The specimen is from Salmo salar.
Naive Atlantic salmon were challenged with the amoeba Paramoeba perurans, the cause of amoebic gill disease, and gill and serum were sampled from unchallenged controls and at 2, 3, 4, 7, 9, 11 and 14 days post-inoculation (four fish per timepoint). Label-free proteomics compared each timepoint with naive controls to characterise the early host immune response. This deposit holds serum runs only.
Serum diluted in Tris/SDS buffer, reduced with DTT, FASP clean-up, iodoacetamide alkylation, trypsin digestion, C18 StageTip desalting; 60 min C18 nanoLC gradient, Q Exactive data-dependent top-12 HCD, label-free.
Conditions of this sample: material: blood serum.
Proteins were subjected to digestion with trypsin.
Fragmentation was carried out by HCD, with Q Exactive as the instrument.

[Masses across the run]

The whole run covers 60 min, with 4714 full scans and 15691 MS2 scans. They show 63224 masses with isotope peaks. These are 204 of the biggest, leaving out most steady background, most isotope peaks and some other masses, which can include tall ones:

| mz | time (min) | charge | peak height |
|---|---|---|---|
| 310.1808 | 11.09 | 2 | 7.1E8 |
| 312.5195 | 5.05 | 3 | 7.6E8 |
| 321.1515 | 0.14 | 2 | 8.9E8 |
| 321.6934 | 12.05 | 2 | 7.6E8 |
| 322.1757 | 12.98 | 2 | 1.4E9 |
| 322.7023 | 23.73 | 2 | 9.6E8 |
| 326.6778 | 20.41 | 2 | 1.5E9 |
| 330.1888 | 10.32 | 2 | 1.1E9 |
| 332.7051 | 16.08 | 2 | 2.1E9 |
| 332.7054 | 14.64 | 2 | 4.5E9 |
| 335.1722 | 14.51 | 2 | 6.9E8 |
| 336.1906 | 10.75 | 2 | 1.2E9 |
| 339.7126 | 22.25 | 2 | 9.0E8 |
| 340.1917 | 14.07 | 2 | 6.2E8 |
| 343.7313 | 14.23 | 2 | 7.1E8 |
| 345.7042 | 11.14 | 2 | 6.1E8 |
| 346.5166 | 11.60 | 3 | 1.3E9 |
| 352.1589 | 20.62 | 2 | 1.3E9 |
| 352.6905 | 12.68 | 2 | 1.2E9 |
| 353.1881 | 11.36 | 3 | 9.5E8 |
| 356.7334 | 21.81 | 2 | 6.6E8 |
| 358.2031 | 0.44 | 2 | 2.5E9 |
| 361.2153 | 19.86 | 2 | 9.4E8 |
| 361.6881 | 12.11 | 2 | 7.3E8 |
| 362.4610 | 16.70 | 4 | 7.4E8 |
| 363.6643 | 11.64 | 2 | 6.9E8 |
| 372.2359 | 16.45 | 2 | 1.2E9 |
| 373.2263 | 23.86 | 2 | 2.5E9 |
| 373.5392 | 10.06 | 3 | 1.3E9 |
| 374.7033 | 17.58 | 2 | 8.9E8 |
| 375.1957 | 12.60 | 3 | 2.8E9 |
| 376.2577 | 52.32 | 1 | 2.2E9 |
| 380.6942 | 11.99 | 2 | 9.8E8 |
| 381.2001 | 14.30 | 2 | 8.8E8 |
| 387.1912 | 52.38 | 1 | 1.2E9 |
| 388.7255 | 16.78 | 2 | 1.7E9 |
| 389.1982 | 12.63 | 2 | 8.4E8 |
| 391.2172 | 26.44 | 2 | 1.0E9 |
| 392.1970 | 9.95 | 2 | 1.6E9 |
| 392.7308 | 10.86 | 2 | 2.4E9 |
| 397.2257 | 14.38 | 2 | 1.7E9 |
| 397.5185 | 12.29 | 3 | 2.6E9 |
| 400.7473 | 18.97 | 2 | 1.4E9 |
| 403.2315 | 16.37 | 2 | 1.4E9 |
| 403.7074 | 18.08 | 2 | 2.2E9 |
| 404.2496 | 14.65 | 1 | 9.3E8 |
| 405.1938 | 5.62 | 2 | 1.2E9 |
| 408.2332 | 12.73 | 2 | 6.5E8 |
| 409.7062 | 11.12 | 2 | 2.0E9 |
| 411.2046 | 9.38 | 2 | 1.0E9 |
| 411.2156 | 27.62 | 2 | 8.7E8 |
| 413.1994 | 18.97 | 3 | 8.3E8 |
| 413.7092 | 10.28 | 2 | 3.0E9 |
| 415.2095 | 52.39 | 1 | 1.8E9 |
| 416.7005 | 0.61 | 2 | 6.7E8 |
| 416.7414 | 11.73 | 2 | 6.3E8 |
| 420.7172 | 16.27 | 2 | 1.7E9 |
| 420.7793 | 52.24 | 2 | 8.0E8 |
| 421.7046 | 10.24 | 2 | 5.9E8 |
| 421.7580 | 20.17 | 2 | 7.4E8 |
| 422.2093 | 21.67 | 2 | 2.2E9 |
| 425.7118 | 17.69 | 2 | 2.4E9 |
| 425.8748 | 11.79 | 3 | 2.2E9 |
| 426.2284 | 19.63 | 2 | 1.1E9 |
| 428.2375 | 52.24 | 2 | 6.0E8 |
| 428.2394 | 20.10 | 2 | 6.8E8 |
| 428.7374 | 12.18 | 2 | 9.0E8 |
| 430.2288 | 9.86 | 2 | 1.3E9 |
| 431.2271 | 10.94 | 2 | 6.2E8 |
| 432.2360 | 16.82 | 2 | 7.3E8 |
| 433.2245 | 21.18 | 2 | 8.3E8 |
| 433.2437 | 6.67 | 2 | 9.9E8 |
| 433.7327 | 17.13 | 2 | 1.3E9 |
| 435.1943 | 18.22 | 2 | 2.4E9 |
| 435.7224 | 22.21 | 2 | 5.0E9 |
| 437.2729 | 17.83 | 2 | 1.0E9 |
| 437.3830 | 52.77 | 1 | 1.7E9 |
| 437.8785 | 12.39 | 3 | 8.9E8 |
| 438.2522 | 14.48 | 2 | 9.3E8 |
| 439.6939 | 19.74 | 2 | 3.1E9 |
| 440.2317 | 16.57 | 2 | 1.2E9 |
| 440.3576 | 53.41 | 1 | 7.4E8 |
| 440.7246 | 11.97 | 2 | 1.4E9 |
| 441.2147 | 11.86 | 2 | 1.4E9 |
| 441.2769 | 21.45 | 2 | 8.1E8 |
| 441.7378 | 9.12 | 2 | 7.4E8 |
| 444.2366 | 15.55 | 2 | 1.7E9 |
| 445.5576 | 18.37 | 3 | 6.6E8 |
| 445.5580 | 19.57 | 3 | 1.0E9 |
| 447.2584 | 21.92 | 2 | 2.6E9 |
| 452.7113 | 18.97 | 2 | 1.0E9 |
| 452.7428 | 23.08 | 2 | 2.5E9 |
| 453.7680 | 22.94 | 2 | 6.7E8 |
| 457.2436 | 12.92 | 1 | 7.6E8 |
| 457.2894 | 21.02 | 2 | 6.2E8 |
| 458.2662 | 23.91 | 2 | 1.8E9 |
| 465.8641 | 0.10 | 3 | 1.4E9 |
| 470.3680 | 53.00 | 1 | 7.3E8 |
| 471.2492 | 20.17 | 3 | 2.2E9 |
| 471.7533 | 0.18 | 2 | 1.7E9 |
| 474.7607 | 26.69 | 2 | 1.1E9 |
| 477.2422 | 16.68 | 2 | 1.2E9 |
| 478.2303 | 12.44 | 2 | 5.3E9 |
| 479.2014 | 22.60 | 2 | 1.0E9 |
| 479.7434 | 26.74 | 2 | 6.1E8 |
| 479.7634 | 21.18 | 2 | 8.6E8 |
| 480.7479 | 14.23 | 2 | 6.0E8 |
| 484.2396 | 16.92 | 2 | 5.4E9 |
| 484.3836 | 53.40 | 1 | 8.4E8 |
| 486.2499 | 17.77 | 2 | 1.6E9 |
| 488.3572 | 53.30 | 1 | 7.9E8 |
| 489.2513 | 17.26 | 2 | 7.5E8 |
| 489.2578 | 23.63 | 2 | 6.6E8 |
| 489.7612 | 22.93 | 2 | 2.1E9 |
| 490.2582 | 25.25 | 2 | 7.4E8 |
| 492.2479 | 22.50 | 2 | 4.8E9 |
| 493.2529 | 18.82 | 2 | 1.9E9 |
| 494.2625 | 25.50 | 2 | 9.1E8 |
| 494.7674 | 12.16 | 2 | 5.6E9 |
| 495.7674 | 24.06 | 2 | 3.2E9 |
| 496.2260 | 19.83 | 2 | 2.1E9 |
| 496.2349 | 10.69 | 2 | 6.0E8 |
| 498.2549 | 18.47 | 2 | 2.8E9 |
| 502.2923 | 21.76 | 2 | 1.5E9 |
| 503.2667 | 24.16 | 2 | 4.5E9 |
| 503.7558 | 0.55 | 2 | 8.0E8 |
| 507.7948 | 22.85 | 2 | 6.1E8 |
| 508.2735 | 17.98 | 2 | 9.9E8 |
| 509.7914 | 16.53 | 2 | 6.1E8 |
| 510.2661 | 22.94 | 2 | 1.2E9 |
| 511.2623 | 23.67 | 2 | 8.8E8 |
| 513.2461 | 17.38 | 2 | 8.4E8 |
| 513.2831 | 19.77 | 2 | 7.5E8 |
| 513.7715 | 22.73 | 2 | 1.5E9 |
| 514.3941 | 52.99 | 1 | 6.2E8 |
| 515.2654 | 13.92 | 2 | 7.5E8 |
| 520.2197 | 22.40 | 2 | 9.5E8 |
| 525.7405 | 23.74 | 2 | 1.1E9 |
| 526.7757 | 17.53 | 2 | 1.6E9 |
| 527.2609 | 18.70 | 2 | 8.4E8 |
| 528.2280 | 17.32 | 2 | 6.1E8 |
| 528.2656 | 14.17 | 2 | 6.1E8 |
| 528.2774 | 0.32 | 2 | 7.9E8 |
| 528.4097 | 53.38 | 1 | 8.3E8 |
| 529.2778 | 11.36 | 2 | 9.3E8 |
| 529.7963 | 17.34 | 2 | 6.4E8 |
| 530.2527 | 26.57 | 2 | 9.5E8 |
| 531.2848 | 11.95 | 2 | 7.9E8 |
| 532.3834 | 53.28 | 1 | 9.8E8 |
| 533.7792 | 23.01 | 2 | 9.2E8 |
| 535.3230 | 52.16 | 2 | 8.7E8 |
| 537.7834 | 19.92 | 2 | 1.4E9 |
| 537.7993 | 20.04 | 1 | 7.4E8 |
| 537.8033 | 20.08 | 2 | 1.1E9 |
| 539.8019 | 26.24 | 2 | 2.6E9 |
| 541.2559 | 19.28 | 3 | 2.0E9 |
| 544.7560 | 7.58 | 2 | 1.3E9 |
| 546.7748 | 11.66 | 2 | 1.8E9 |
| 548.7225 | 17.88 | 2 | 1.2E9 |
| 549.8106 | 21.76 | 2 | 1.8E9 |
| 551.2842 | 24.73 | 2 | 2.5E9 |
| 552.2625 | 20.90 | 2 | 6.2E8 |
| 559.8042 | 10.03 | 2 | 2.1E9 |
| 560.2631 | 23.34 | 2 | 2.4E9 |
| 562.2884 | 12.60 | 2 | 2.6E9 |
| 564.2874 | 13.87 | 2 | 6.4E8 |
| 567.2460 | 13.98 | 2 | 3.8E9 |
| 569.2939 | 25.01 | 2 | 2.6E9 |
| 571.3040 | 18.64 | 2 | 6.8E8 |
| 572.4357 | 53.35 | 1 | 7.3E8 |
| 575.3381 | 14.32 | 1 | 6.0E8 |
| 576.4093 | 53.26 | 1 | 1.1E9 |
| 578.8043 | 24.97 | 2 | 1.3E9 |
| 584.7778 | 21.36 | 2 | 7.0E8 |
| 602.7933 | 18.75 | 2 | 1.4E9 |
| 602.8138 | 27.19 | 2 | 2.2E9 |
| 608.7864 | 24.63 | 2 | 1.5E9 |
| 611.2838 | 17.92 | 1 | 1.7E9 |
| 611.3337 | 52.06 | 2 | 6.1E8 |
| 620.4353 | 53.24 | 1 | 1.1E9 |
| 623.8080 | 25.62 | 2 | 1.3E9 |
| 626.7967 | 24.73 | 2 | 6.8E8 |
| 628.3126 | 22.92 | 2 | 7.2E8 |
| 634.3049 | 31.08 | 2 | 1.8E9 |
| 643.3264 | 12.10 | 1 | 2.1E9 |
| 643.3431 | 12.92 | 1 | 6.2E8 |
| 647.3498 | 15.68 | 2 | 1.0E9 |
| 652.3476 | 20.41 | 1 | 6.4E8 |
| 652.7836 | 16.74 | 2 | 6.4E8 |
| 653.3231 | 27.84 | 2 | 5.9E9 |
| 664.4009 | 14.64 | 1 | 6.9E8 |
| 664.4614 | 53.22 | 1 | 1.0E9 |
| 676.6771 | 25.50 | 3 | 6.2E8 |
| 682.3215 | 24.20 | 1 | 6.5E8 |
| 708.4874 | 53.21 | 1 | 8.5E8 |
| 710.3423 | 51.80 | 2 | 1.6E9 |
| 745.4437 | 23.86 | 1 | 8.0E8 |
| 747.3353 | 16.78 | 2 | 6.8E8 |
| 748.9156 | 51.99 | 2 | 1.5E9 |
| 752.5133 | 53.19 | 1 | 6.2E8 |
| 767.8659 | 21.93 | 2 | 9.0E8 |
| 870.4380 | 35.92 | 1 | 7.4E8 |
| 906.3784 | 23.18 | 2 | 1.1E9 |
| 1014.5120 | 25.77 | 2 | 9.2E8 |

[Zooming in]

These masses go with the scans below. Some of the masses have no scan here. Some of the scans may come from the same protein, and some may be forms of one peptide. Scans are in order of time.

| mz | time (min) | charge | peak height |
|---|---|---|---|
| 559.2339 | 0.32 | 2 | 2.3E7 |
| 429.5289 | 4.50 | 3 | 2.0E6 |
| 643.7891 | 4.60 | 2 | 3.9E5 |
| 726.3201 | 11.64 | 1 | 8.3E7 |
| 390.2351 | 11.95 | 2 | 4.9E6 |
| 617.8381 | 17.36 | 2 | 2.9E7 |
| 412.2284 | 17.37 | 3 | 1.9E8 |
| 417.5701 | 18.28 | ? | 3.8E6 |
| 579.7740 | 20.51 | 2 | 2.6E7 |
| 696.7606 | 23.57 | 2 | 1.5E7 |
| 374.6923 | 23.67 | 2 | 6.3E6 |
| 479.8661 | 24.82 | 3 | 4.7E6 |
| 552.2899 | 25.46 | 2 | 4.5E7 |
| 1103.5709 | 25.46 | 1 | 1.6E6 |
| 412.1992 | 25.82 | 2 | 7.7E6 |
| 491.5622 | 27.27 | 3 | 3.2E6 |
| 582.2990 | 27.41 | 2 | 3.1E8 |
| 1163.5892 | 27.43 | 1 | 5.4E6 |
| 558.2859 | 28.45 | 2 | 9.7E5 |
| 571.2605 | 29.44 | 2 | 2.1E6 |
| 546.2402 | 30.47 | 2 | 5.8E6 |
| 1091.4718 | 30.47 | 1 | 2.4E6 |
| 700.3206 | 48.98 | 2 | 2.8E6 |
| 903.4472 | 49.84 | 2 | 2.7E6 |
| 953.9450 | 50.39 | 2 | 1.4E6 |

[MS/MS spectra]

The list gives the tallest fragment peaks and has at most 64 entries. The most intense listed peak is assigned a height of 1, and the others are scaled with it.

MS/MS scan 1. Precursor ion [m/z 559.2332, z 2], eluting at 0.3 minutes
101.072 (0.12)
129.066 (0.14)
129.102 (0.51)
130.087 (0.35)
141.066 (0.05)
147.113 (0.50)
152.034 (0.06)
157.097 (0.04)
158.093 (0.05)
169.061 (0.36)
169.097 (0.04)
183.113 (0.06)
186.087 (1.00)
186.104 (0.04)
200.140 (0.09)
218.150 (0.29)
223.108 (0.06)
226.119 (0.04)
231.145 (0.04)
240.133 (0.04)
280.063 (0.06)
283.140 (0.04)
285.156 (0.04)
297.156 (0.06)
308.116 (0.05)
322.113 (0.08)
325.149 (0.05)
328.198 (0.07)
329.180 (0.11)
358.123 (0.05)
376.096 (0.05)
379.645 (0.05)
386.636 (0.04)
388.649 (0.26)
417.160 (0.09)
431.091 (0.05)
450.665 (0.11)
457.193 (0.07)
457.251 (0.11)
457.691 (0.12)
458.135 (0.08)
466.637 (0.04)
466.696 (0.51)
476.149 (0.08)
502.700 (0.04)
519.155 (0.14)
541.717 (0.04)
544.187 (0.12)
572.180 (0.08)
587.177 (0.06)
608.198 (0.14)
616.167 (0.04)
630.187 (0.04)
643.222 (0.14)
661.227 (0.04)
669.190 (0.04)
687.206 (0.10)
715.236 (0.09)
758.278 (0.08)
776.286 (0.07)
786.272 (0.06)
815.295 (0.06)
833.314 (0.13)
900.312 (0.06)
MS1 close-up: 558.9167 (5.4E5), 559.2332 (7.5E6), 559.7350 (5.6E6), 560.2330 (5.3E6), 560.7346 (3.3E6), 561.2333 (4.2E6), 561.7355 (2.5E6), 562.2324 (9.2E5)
Sequence: unidentified

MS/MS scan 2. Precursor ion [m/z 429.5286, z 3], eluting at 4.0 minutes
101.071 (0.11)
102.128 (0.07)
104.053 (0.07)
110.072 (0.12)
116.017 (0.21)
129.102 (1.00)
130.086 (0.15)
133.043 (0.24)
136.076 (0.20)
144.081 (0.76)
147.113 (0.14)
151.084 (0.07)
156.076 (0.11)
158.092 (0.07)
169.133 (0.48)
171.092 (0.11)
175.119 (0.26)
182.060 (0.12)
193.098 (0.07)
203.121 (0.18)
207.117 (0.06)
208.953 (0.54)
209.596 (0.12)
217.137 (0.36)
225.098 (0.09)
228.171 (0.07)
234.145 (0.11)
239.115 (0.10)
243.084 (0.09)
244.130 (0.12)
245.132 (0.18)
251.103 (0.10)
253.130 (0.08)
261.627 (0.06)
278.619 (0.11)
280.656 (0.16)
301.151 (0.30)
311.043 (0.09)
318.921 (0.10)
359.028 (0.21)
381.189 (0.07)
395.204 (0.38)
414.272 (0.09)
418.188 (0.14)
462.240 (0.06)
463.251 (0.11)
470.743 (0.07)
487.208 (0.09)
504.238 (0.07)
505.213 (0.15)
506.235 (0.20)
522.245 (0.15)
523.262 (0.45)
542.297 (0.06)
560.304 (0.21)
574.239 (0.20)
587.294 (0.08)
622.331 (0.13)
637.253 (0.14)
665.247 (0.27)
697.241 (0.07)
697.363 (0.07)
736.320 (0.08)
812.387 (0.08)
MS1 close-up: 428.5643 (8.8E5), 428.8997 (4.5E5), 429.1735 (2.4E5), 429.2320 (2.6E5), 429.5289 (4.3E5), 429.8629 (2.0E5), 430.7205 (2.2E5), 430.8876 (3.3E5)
Sequence: RTC(cam)SC(cam)VQGYR [secure]
From: Vitamin K-dependent protein C (proc, A0A1S3LUK3)
Peak labels: 101.07 immonium Q; 133.04 immonium C(cam); 136.08 immonium Y; 158.09 y1-NH3; 175.12 y1; 209.60 b3++; 395.20 y3; 418.19 b3; 487.21 b4-H2O; 505.21 b4; 506.24 y4-NH3; 523.26 y4; 622.33 y5; 637.25 a5; 665.25 b5

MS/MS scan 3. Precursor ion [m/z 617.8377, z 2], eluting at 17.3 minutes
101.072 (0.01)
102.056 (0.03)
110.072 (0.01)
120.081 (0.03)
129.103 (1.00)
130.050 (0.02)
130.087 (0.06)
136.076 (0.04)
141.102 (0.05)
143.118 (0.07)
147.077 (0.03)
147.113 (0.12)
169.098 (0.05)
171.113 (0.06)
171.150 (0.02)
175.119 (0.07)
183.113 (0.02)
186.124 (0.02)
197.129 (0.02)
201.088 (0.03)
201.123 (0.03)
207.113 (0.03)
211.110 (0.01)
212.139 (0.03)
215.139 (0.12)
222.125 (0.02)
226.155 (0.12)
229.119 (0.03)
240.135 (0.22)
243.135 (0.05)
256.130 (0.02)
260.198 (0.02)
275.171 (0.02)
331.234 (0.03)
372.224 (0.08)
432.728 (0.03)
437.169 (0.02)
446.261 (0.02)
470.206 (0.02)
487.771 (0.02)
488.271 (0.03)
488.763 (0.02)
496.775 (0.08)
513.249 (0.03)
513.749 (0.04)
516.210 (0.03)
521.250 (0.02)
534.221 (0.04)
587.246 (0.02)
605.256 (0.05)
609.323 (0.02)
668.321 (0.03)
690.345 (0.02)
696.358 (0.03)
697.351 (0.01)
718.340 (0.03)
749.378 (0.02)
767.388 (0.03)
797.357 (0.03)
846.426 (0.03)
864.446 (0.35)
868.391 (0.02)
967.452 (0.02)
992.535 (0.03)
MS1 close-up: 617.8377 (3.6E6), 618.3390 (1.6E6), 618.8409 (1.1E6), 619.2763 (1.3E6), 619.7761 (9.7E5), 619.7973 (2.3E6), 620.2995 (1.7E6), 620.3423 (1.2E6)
Sequence: LEKPASYDAIK [secure]
From: Glyceraldehyde-3-phosphate dehydrogenase (B5DGR2)
Peak labels: 102.06 immonium E; 129.10 y1-H2O; 130.09 y1-NH3; 136.08 immonium Y; 147.11 y1; 215.14 a2; 243.14 b2; 256.13 internal PAS; 260.20 y2; 331.23 y3; 432.73 y8++; 437.17 internal ASYD; 446.26 y4; 487.77 y9-H2O++; 496.78 y9++; 534.22 internal PASYD; 605.26 internal PASYDA; 609.32 y5; 696.36 y6; 749.38 y7-H2O; 767.39 y7; 864.45 y8; 992.54 y9

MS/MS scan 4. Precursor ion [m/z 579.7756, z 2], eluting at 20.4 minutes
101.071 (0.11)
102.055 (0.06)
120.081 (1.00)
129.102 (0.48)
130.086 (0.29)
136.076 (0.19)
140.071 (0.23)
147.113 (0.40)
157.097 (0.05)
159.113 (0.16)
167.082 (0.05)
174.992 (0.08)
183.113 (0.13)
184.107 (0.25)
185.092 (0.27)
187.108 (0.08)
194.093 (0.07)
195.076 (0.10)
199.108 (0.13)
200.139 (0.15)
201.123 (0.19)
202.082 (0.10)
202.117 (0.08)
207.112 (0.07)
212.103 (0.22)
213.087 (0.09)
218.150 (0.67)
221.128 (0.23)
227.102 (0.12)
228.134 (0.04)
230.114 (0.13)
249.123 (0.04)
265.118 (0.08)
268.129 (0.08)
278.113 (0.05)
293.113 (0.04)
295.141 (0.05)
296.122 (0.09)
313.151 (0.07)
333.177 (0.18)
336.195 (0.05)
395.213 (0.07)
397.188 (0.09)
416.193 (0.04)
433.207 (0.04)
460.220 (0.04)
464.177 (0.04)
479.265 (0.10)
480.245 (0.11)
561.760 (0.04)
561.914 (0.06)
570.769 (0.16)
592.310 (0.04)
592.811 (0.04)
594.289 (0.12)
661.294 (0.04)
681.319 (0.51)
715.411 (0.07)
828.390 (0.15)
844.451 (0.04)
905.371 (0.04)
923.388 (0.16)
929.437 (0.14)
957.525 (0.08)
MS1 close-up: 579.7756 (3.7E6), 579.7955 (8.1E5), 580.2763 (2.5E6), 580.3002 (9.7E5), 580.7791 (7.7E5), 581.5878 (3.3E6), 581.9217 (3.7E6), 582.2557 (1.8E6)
Sequence: QTTFSNFDAK [secure]
From: Carbonic anhydrase (CAHZ, B5X3I8)
Peak labels: 101.07 a1; 120.08 immonium F; 129.10 y1-H2O; 130.09 y1-NH3; 147.11 y1; 200.14 y2-H2O; 201.12 y2-NH3; 202.08 internal SN; 202.12 a2; 212.10 b2-H2O; 213.09 b2-NH3; 218.15 y2; 221.13 internal TF-CO; 230.11 b2; 249.12 internal TF; 313.15 b3-H2O; 333.18 y3; 460.22 b4-H2O; 464.18 internal SNFD; 480.25 y4; 570.77 prec-H2O++; 594.29 y5; 661.29 b6-H2O; 681.32 y6; 828.39 y7; 923.39 b8-H2O; 929.44 y8

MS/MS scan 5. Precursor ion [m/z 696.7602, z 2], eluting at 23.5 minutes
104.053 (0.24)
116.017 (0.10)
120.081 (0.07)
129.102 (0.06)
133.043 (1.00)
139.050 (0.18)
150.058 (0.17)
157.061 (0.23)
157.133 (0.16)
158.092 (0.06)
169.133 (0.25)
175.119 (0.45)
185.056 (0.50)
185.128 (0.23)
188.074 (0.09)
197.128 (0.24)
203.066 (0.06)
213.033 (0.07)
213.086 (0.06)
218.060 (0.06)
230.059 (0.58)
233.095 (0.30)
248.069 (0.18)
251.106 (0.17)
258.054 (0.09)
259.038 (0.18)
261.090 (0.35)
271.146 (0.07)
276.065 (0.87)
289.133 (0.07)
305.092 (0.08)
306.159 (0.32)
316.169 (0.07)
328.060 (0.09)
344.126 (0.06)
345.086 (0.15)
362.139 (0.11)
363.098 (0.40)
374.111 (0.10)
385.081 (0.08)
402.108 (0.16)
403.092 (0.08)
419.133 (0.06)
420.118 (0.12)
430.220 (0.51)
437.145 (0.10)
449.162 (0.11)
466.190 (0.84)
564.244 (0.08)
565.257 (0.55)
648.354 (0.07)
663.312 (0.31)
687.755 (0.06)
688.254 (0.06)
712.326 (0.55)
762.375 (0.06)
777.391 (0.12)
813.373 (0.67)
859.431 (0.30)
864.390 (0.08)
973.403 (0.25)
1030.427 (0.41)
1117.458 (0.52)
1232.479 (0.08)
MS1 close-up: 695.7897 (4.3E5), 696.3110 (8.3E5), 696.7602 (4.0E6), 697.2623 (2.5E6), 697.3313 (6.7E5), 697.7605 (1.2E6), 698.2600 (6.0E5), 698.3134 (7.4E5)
Sequence: C(cam)DSGC(cam)TFVC(cam)MR [secure]
From: Snaclec 1 (LOC106578890, A0A1S3NEN6)
Peak labels: 104.05 immonium M; 120.08 immonium F; 133.04 a1; 158.09 y1-NH3; 175.12 y1; 185.06 internal DS-H2O; 203.07 internal DS; 218.06 internal GC(cam); 248.07 a2; 258.05 b2-H2O; 276.07 b2; 289.13 y2-NH3; 305.09 internal SGC(cam); 306.16 y2; 345.09 b3-H2O; 363.10 b3; 402.11 b4-H2O; 420.12 b4; 449.16 y3-NH3; 466.19 y3; 565.26 y4; 687.76 prec-H2O++; 688.25 prec-NH3++; 712.33 y5; 813.37 y6; 973.40 y7; 1030.43 y8; 1117.46 y9; 1232.48 y10

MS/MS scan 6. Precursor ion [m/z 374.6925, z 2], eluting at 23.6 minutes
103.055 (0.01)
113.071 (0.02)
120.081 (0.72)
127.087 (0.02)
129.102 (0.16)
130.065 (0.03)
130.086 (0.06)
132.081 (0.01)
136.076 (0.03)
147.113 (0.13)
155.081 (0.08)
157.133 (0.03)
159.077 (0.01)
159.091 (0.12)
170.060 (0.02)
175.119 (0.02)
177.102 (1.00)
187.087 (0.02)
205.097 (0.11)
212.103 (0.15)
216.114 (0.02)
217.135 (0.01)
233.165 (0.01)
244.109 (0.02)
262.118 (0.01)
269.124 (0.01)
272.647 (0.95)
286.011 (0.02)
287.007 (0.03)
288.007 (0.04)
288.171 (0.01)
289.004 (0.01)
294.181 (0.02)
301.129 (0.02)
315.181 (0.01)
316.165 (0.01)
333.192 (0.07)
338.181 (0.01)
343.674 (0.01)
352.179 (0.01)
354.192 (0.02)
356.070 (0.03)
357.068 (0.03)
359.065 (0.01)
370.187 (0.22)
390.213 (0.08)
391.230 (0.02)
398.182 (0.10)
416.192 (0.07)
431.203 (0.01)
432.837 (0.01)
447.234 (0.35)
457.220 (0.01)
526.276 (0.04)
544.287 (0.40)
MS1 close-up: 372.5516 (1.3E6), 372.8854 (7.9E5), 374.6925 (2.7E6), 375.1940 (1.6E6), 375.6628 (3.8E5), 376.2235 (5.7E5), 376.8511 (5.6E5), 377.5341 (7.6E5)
Sequence: FGGPNTR [uncertain]
From: [histone H3]-lysine(4) N-methyltransferase (LOC106588247, A0A1S3PXV9), if the peptide is right
Peak labels: 120.08 immonium F; 127.09 internal GP-CO; 155.08 internal GP; 175.12 y1; 177.10 a2; 187.09 b2-H2O; 205.10 b2; 212.10 internal PN; 244.11 b3-H2O; 262.12 b3; 269.12 internal GPN; 272.65 y5++; 390.21 y3; 526.28 y5-H2O; 544.29 y5

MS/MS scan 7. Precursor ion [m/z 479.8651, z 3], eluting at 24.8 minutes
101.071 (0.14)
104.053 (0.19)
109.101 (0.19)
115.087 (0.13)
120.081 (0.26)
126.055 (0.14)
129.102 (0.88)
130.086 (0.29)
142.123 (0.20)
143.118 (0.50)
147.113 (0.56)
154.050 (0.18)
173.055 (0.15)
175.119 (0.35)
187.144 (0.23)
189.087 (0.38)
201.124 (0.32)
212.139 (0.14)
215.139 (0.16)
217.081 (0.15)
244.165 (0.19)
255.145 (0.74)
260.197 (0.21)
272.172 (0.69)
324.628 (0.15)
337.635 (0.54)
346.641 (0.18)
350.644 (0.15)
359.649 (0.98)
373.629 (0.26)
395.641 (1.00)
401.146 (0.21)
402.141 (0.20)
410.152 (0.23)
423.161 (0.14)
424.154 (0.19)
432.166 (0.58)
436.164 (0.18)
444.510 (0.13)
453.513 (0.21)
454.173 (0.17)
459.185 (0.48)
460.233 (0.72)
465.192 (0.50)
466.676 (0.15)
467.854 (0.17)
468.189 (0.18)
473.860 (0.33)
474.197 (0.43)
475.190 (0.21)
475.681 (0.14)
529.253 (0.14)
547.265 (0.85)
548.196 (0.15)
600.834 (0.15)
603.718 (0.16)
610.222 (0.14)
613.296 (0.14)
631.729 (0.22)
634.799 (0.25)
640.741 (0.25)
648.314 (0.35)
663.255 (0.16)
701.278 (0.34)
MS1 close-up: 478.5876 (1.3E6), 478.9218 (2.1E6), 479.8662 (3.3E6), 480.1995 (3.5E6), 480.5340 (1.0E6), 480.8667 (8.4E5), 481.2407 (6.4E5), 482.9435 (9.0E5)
Sequence: LTQYMDTSGMPR with a calcium ion in place of two protons (+37.947 Da); the site is not settled [probable]
From: Calcium/calmodulin-dependent protein kinase type II delta chain (KCC2D, C0PUT9)
Peak labels: 101.07 immonium Q; 104.05 immonium M; 175.12 y1; 187.14 a2; 215.14 b2; 255.15 y2-NH3; 272.17 y2; 401.15 y7++; 460.23 y4; 473.86 prec-H2O+++; 474.20 prec-H2O+++ 13C; 529.25 y5-H2O; 547.27 y5; 548.20 y9++; 603.72 y10-NH3++; 648.31 y6

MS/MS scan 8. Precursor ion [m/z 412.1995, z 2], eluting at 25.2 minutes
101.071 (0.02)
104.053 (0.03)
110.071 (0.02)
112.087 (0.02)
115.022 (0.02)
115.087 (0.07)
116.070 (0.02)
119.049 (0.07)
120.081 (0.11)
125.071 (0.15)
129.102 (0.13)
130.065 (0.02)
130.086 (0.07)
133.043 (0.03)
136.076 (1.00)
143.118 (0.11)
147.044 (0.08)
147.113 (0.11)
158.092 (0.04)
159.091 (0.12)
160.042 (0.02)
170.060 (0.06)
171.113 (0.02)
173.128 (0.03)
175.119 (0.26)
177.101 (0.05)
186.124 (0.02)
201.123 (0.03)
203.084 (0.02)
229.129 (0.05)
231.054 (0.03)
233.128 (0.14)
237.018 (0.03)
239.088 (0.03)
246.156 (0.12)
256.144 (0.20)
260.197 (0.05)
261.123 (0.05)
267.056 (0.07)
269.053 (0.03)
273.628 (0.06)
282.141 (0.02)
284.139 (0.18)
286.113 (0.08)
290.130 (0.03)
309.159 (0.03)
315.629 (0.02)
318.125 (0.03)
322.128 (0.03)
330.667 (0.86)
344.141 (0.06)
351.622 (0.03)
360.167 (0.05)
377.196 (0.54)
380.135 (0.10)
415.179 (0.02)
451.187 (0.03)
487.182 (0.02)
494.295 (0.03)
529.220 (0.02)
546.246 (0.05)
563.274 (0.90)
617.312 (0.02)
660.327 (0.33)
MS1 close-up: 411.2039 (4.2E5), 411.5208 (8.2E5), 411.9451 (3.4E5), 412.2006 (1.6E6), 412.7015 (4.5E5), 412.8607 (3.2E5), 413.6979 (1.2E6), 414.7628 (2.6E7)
Sequence: none found

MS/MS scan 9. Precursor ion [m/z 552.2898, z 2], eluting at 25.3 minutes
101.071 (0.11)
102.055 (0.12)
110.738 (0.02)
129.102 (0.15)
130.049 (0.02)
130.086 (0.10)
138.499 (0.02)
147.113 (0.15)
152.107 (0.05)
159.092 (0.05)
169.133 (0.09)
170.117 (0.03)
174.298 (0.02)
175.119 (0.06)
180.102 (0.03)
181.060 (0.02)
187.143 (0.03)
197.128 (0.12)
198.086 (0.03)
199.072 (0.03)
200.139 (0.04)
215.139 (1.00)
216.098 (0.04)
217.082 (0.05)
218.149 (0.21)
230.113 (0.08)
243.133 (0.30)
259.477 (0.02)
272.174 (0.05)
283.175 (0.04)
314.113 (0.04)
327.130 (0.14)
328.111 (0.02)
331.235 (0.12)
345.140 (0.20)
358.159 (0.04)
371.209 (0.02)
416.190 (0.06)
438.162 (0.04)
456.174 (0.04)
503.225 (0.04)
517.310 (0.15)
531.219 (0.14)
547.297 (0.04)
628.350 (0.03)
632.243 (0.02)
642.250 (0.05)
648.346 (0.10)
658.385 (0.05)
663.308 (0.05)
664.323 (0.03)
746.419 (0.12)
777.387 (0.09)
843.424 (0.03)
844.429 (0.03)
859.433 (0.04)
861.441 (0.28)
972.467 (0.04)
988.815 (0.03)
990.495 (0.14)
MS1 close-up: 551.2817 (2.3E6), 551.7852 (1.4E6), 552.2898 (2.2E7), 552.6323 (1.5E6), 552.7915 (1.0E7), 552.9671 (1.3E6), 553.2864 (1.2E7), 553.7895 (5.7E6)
Sequence: LEDTQWIAK [secure]
From: N-acetylmuramoyl-L-alanine amidase (LOC106564993, A0A1S3L7S4)
Peak labels: 101.07 immonium Q; 102.06 immonium E; 129.10 y1-H2O; 130.09 y1-NH3; 147.11 y1; 159.09 immonium W; 199.07 internal DT-H2O; 200.14 y2-H2O; 215.14 a2; 217.08 internal DT; 218.15 y2; 230.11 internal TQ; 243.13 b2; 327.13 internal DTQ-H2O; 331.24 y3; 345.14 internal DTQ; 358.16 b3; 371.21 internal WIA; 416.19 internal TQW; 517.31 y4; 531.22 internal DTQW; 628.35 y5-NH3; 746.42 y6; 843.42 y7-H2O; 844.43 y7-H2O 13C; 861.44 y7; 972.47 y8-H2O; 990.50 y8
Looks chimeric with: GGTLETAVAMR/2 at m/z 553.29, with 175.12 y1; 216.10 b3; 547.30 y5; 648.35 y6; 777.39 y7

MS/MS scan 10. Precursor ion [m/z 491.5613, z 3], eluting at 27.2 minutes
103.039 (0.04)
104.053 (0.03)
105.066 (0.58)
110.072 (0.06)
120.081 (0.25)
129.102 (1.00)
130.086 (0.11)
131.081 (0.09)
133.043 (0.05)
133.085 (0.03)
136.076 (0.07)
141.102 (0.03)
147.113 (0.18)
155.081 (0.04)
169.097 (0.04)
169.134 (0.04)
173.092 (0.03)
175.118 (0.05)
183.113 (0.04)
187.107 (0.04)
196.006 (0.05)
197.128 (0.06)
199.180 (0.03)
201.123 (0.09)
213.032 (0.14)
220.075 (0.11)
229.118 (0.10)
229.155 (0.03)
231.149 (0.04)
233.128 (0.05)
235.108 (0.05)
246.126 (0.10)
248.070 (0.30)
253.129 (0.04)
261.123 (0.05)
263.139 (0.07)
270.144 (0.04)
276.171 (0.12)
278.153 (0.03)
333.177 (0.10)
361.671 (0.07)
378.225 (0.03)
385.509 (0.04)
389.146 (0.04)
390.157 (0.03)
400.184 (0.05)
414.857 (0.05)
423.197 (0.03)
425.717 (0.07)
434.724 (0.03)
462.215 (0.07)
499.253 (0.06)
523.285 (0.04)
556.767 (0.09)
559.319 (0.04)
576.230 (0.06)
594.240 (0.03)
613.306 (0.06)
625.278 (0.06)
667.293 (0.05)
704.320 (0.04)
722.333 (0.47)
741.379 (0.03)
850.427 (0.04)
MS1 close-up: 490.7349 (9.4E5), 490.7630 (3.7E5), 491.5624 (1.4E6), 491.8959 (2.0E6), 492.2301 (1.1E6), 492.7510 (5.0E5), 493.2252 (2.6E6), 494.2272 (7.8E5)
Sequence: SC(cam)IDFKPYEGEK [secure]
From: Metalloendopeptidase (LOC106571464, A0A1S3MA64)
Peak labels: 120.08 immonium F; 129.10 y1-H2O; 130.09 y1-NH3; 133.04 immonium C(cam); 136.08 immonium Y; 147.11 y1; 220.08 a2; 248.07 b2; 333.18 y3; 361.67 y6++; 389.15 internal C(cam)ID; 425.72 y7++; 462.22 y4; 499.25 y8++; 556.77 y9++; 576.23 internal PYEGE; 613.31 y10++; 625.28 y5; 704.32 y6-H2O; 722.33 y6; 850.43 y7

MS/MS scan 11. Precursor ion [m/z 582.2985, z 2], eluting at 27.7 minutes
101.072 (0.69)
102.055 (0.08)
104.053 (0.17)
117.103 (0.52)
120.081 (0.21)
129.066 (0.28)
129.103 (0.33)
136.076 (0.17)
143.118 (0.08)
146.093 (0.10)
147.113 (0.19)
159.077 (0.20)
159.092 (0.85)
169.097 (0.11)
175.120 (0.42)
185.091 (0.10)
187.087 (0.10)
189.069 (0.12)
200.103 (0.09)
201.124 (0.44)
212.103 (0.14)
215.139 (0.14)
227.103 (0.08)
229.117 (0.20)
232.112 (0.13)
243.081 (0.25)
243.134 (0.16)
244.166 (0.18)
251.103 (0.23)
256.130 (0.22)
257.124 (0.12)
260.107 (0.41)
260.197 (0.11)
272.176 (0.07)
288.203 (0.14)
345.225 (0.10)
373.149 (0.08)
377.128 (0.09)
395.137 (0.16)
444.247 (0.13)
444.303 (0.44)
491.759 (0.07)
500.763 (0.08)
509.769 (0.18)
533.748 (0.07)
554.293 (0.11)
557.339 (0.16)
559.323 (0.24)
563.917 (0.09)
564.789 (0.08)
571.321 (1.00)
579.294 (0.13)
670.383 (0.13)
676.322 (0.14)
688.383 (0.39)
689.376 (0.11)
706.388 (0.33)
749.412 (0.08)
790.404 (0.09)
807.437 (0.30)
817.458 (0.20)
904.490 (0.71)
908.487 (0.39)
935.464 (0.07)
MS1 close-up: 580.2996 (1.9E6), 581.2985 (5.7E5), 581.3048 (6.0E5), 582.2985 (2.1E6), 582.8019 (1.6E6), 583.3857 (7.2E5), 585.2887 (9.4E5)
Sequence: VC(cam)SFVPEAVR [secure]
From: Prosaposin isoform X1 (psap, A0ABM3DHH9)
Peak labels: 102.06 immonium E; 120.08 immonium F; 175.12 y1; 232.11 a2; 260.11 b2; 345.23 y3; 377.13 internal C(cam)SF-H2O; 395.14 internal C(cam)SF; 554.29 y5-NH3; 571.32 y5; 670.38 y6; 817.46 y7; 904.49 y8

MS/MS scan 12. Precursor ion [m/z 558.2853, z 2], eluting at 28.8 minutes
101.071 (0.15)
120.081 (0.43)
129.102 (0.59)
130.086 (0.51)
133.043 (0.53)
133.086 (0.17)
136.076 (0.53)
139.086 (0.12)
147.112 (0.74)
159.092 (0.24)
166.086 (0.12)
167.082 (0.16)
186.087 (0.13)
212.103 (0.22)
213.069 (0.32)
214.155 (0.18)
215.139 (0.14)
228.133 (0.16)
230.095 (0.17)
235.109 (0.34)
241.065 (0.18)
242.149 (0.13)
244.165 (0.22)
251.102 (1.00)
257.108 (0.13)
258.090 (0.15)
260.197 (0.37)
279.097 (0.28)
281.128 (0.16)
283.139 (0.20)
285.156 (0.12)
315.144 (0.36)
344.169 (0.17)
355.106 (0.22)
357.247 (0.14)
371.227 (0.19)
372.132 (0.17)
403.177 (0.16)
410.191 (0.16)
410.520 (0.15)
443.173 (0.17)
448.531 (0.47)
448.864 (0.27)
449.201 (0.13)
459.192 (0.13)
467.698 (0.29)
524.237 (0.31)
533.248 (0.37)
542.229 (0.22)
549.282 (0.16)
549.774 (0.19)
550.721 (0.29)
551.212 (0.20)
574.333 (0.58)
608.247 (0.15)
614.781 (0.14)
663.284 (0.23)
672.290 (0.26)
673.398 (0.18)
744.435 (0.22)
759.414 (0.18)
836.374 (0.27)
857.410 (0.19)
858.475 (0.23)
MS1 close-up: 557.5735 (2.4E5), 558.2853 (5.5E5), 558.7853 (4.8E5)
Sequence: C(cam)PNAVWQIK [secure]
From: Metalloendopeptidase (LOC106571464, A0A1S3MA64)
Peak labels: 101.07 immonium Q; 129.10 y1-H2O; 130.09 y1-NH3; 133.04 a1; 147.11 y1; 159.09 immonium W; 230.10 a2; 258.09 b2; 260.20 y2; 283.14 internal PNA; 285.16 internal NAV; 355.11 b3-NH3; 371.23 y3-NH3; 372.13 b3; 443.17 b4; 524.24 b5-H2O; 542.23 b5; 549.28 prec-H2O++; 549.77 prec-NH3++; 574.33 y4; 673.40 y5; 744.44 y6; 858.48 y7

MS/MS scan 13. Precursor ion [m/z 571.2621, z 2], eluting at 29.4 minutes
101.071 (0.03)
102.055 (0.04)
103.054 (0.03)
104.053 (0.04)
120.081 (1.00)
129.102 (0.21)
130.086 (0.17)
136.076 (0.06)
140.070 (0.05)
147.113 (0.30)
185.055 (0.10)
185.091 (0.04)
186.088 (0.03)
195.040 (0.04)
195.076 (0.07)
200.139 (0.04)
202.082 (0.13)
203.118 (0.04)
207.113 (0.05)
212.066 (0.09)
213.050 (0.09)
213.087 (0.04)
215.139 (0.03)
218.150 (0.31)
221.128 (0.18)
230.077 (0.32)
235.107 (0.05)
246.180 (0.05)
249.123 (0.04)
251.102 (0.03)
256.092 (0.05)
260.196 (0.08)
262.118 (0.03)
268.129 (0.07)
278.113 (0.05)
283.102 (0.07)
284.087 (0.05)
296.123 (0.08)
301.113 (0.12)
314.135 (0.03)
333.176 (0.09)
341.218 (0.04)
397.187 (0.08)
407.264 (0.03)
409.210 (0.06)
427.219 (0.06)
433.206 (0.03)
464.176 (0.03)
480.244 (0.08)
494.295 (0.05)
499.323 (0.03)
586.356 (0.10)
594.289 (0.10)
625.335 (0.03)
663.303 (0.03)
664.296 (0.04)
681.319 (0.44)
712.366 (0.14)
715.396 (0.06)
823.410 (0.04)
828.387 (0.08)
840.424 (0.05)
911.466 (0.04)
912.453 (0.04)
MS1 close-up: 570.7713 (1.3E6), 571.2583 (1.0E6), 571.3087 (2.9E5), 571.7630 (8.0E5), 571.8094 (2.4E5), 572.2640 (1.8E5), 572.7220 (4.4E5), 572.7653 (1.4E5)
Relative to scan 4, the neutral mass is about 17.03 Da lighter. The peaks in common include scan 4's y1, y2, y3, y4, y5, y6 and y7. Shifted by that mass: that scan's b2 to 213.09.
Sequence: (pyro)-QTTFSNFDAK [secure]
From: Carbonic anhydrase (CAHZ, B5X3I8)
Peak labels: 101.07 immonium Q; 120.08 immonium F; 129.10 y1-H2O; 130.09 y1-NH3; 147.11 y1; 185.09 a2; 195.08 b2-H2O; 200.14 y2-H2O; 202.08 internal SN; 207.11 internal FS-CO; 213.09 b2; 218.15 y2; 221.13 internal TF-CO; 235.11 internal FS; 249.12 internal TF; 262.12 internal NF; 296.12 b3-H2O; 314.14 b3; 333.18 y3; 464.18 internal SNFD; 480.24 y4; 594.29 y5; 663.30 y6-H2O; 664.30 y6-NH3; 681.32 y6; 828.39 y7

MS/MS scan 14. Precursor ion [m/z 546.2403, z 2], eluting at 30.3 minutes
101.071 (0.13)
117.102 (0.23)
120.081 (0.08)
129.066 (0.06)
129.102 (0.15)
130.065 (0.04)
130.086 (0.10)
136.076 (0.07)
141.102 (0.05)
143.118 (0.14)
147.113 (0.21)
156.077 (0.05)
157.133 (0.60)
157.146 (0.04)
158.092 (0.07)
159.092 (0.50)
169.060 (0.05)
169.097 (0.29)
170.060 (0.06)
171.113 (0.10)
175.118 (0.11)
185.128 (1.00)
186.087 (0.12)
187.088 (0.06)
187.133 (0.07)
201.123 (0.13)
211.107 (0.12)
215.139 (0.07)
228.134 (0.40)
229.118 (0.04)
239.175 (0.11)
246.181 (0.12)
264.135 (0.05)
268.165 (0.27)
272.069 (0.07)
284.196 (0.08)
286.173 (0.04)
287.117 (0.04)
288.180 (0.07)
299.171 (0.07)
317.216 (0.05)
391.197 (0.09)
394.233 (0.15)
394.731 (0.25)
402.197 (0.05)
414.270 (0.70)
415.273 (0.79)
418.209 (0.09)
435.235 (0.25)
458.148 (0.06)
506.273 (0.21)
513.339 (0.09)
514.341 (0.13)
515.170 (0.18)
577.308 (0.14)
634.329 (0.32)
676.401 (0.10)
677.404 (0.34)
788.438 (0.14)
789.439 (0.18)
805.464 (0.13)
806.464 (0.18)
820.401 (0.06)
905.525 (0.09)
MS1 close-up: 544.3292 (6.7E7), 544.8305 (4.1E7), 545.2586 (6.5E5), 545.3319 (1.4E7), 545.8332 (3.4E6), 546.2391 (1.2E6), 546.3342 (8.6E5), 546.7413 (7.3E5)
Sequence: C(cam)Q(-nh3)WGAAPYR [probable]
From: N-acetylmuramoyl-L-alanine amidase (LOC106564993, A0A1S3L7S4)
Peak labels: 136.08 immonium Y; 158.09 y1-NH3; 159.09 immonium W; 175.12 y1; 272.07 b2; 402.20 y7-NH3++; 418.21 y3-NH3; 435.24 y3; 458.15 b3; 506.27 y4; 515.17 b4; 577.31 y5; 634.33 y6; 820.40 y7

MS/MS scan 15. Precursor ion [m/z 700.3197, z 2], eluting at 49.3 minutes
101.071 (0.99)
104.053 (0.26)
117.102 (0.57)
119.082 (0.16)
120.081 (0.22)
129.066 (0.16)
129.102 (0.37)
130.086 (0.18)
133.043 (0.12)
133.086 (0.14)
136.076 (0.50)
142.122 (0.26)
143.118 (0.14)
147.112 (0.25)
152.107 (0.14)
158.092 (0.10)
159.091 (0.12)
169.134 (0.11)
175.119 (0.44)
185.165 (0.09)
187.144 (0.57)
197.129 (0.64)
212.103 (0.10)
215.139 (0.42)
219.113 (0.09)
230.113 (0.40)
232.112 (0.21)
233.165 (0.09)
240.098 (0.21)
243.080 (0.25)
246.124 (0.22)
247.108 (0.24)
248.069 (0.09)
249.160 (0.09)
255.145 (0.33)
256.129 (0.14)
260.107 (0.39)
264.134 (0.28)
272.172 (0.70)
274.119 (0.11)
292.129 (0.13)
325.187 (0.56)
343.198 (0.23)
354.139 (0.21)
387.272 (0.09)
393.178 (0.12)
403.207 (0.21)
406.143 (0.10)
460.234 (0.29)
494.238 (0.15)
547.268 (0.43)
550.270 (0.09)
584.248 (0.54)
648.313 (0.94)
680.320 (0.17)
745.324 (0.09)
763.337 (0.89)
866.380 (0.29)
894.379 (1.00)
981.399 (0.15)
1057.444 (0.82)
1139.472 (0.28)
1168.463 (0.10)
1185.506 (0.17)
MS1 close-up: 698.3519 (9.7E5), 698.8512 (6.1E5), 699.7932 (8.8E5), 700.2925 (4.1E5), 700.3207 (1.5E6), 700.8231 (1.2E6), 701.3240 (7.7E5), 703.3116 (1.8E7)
Against scan 7, the neutral mass is about 37.95 Da lighter. The peaks in common include that scan's b2, y1, y2, y4, y5 and y6.
Sequence: LTQYMDTSGMPR [secure]
From: Calcium/calmodulin-dependent protein kinase type II delta chain (KCC2D, C0PUT9)
Peak labels: 101.07 immonium Q; 104.05 immonium M; 136.08 immonium Y; 158.09 y1-NH3; 175.12 y1; 187.14 a2; 197.13 b2-H2O; 212.10 internal TQ-H2O; 215.14 b2; 230.11 internal TQ; 255.15 y2-NH3; 264.13 internal QY-CO; 272.17 y2; 292.13 internal QY; 325.19 b3-H2O; 343.20 b3; 393.18 internal TQY; 460.23 y4; 547.27 y5; 584.25 y10-H2O++; 648.31 y6; 745.32 y7-H2O; 763.34 y7; 894.38 y8; 1057.44 y9; 1185.51 y10

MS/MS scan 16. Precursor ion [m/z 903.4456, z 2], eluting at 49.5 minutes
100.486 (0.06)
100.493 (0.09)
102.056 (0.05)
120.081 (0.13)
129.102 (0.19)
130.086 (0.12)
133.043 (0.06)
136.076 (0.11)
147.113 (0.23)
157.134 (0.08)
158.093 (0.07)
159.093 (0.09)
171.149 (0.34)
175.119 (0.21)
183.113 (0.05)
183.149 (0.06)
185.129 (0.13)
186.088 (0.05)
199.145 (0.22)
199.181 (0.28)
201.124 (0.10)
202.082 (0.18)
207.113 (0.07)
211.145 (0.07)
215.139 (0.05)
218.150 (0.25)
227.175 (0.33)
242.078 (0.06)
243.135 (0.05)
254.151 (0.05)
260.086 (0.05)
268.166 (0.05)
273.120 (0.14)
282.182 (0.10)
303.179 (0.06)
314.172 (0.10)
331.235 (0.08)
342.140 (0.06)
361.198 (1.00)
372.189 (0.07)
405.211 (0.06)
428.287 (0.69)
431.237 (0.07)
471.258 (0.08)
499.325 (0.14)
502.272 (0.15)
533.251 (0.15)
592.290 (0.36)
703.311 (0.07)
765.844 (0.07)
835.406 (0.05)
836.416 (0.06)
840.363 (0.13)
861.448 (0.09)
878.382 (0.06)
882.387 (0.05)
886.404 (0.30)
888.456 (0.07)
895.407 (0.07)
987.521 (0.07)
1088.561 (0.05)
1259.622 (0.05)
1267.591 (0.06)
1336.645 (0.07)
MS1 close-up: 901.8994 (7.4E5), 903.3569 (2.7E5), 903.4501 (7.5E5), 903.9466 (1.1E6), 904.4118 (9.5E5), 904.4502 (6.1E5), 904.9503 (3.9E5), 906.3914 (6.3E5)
Sequence: VVSNASC(cam)TTNC(cam)LAPLAK [favoured]; alternatively VVSNASC(cam)TTNC(cam)LAPIAK [outside chance]
From: Glyceraldehyde-3-phosphate dehydrogenase (B5DGR2)
Peak labels, assuming the first: 129.10 y1-H2O; 130.09 y1-NH3; 133.04 immonium C(cam); 147.11 y1; 171.15 a2; 199.15 b2; 201.12 y2-NH3; 218.15 y2; 268.17 b3-H2O; 273.12 internal SNA; 282.18 internal LAP; 331.24 y3; 372.19 internal VSNA; 428.29 y4; 471.26 b5; 499.33 y5; 987.52 y9

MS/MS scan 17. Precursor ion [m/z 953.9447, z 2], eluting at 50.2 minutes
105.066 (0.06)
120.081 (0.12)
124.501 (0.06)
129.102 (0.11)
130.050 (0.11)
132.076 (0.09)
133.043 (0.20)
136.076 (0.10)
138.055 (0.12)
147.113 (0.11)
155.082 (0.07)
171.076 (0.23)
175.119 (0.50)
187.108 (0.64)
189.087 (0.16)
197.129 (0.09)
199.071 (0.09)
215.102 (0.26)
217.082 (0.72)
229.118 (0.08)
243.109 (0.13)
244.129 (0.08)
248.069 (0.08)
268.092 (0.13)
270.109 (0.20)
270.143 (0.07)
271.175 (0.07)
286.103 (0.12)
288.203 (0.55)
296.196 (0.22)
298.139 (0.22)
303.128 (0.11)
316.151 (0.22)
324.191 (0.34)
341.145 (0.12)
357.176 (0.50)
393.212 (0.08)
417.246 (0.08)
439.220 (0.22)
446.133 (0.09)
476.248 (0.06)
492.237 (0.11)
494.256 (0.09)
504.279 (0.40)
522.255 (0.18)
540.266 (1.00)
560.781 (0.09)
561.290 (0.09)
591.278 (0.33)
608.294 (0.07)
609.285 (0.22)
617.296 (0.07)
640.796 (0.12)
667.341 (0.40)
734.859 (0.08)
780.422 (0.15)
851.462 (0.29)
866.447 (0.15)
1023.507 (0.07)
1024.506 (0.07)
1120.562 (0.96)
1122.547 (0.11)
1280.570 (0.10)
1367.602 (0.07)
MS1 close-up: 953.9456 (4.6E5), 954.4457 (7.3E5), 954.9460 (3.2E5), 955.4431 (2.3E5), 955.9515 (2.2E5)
Sequence: (pyro)-QLVDTSC(cam)PGDALYSEIR [secure]
From: N-acetylmuramoyl-L-alanine amidase (LOC106564993, A0A1S3L7S4)
Peak labels: 133.04 immonium C(cam); 136.08 immonium Y; 155.08 internal PG; 171.08 internal TS-H2O; 175.12 y1; 187.11 internal VD-CO; 189.09 internal TS; 197.13 a2; 199.07 internal DT-H2O; 215.10 internal VD; 217.08 internal DT; 248.07 internal SC(cam); 270.11 internal PGD; 271.18 y2-NH3; 288.20 y2; 296.20 a3; 298.14 internal VDT-H2O; 316.15 internal VDT; 324.19 b3; 341.15 internal PGDA; 357.18 internal GDAL; 417.25 y3; 439.22 b4; 504.28 y4; 522.26 b5-H2O; 540.27 b5; 560.78 y10++; 609.29 b6-H2O; 617.30 internal PGDALY; 640.80 y11++; 667.34 y5; 780.42 y6; 851.46 y7; 1023.51 y9; 1024.51 y9 13C; 1120.56 y10

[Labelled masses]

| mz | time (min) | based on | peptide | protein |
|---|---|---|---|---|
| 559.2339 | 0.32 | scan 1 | no label | - |
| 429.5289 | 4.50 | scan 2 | RTC(cam)SC(cam)VQGYR | proc |
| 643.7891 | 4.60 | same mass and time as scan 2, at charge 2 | RTC(cam)SC(cam)VQGYR | proc |
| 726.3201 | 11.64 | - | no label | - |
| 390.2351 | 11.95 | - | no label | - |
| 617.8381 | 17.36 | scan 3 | LEKPASYDAIK | Glyceraldehyde-3-phosphate dehydrogenase (B5DGR2) |
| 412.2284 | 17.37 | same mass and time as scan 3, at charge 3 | LEKPASYDAIK | Glyceraldehyde-3-phosphate dehydrogenase (B5DGR2) |
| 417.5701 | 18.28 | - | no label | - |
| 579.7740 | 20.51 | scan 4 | QTTFSNFDAK | CAHZ |
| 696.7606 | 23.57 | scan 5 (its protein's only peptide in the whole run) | C(cam)DSGC(cam)TFVC(cam)MR | Snaclec 1 (A0A1S3NEN6) (rests on one peptide) |
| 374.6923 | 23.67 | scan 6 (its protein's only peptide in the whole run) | FGGPNTR (only a guess) | [histone H3]-lysine(4) N-methyltransferase (A0A1S3PXV9), if the peptide is right (rests on one peptide) |
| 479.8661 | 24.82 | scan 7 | LTQYMDTSGMPR + a calcium ion in place of two protons (+37.947 Da) (site open) | KCC2D |
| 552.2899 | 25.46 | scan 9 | LEDTQWIAK | N-acetylmuramoyl-L-alanine amidase (A0A1S3L7S4) |
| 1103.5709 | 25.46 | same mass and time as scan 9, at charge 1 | LEDTQWIAK | N-acetylmuramoyl-L-alanine amidase (A0A1S3L7S4) |
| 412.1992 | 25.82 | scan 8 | no label | - |
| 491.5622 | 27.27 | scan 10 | SC(cam)IDFKPYEGEK | Metalloendopeptidase (A0A1S3MA64) |
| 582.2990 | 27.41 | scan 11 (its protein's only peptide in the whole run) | VC(cam)SFVPEAVR | psap (rests on one peptide) |
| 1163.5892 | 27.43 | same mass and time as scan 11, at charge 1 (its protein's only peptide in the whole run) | VC(cam)SFVPEAVR | psap (rests on one peptide) |
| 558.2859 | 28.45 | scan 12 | C(cam)PNAVWQIK | Metalloendopeptidase (A0A1S3MA64) |
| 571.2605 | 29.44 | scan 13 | (pyro)-QTTFSNFDAK | CAHZ |
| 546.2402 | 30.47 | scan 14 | C(cam)Q(-nh3)WGAAPYR | N-acetylmuramoyl-L-alanine amidase (A0A1S3L7S4) |
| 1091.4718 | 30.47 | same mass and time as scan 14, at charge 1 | C(cam)Q(-nh3)WGAAPYR | N-acetylmuramoyl-L-alanine amidase (A0A1S3L7S4) |
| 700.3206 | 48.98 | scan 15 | LTQYMDTSGMPR | KCC2D |
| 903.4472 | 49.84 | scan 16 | VVSNASC(cam)TTNC(cam)LAPLAK (I or L uncertain) | Glyceraldehyde-3-phosphate dehydrogenase (B5DGR2) |
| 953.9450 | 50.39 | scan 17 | (pyro)-QLVDTSC(cam)PGDALYSEIR | N-acetylmuramoyl-L-alanine amidase (A0A1S3L7S4) |

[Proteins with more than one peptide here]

- Scans 3 and 16: 2 peptides of Glyceraldehyde-3-phosphate dehydrogenase (B5DGR2). These scans cover residues 145-161 and 248-258 of its 334 residues.
- Scans 9, 14 and 17: 3 peptides of N-acetylmuramoyl-L-alanine amidase (LOC106564993, A0A1S3L7S4). These scans cover residues 276-284, 313-321 and 451-467 of its 482 residues.
- Scans 10 and 12: 2 peptides of Metalloendopeptidase (LOC106571464, A0A1S3MA64). These scans cover residues 101-112 and 425-433 of its 604 residues.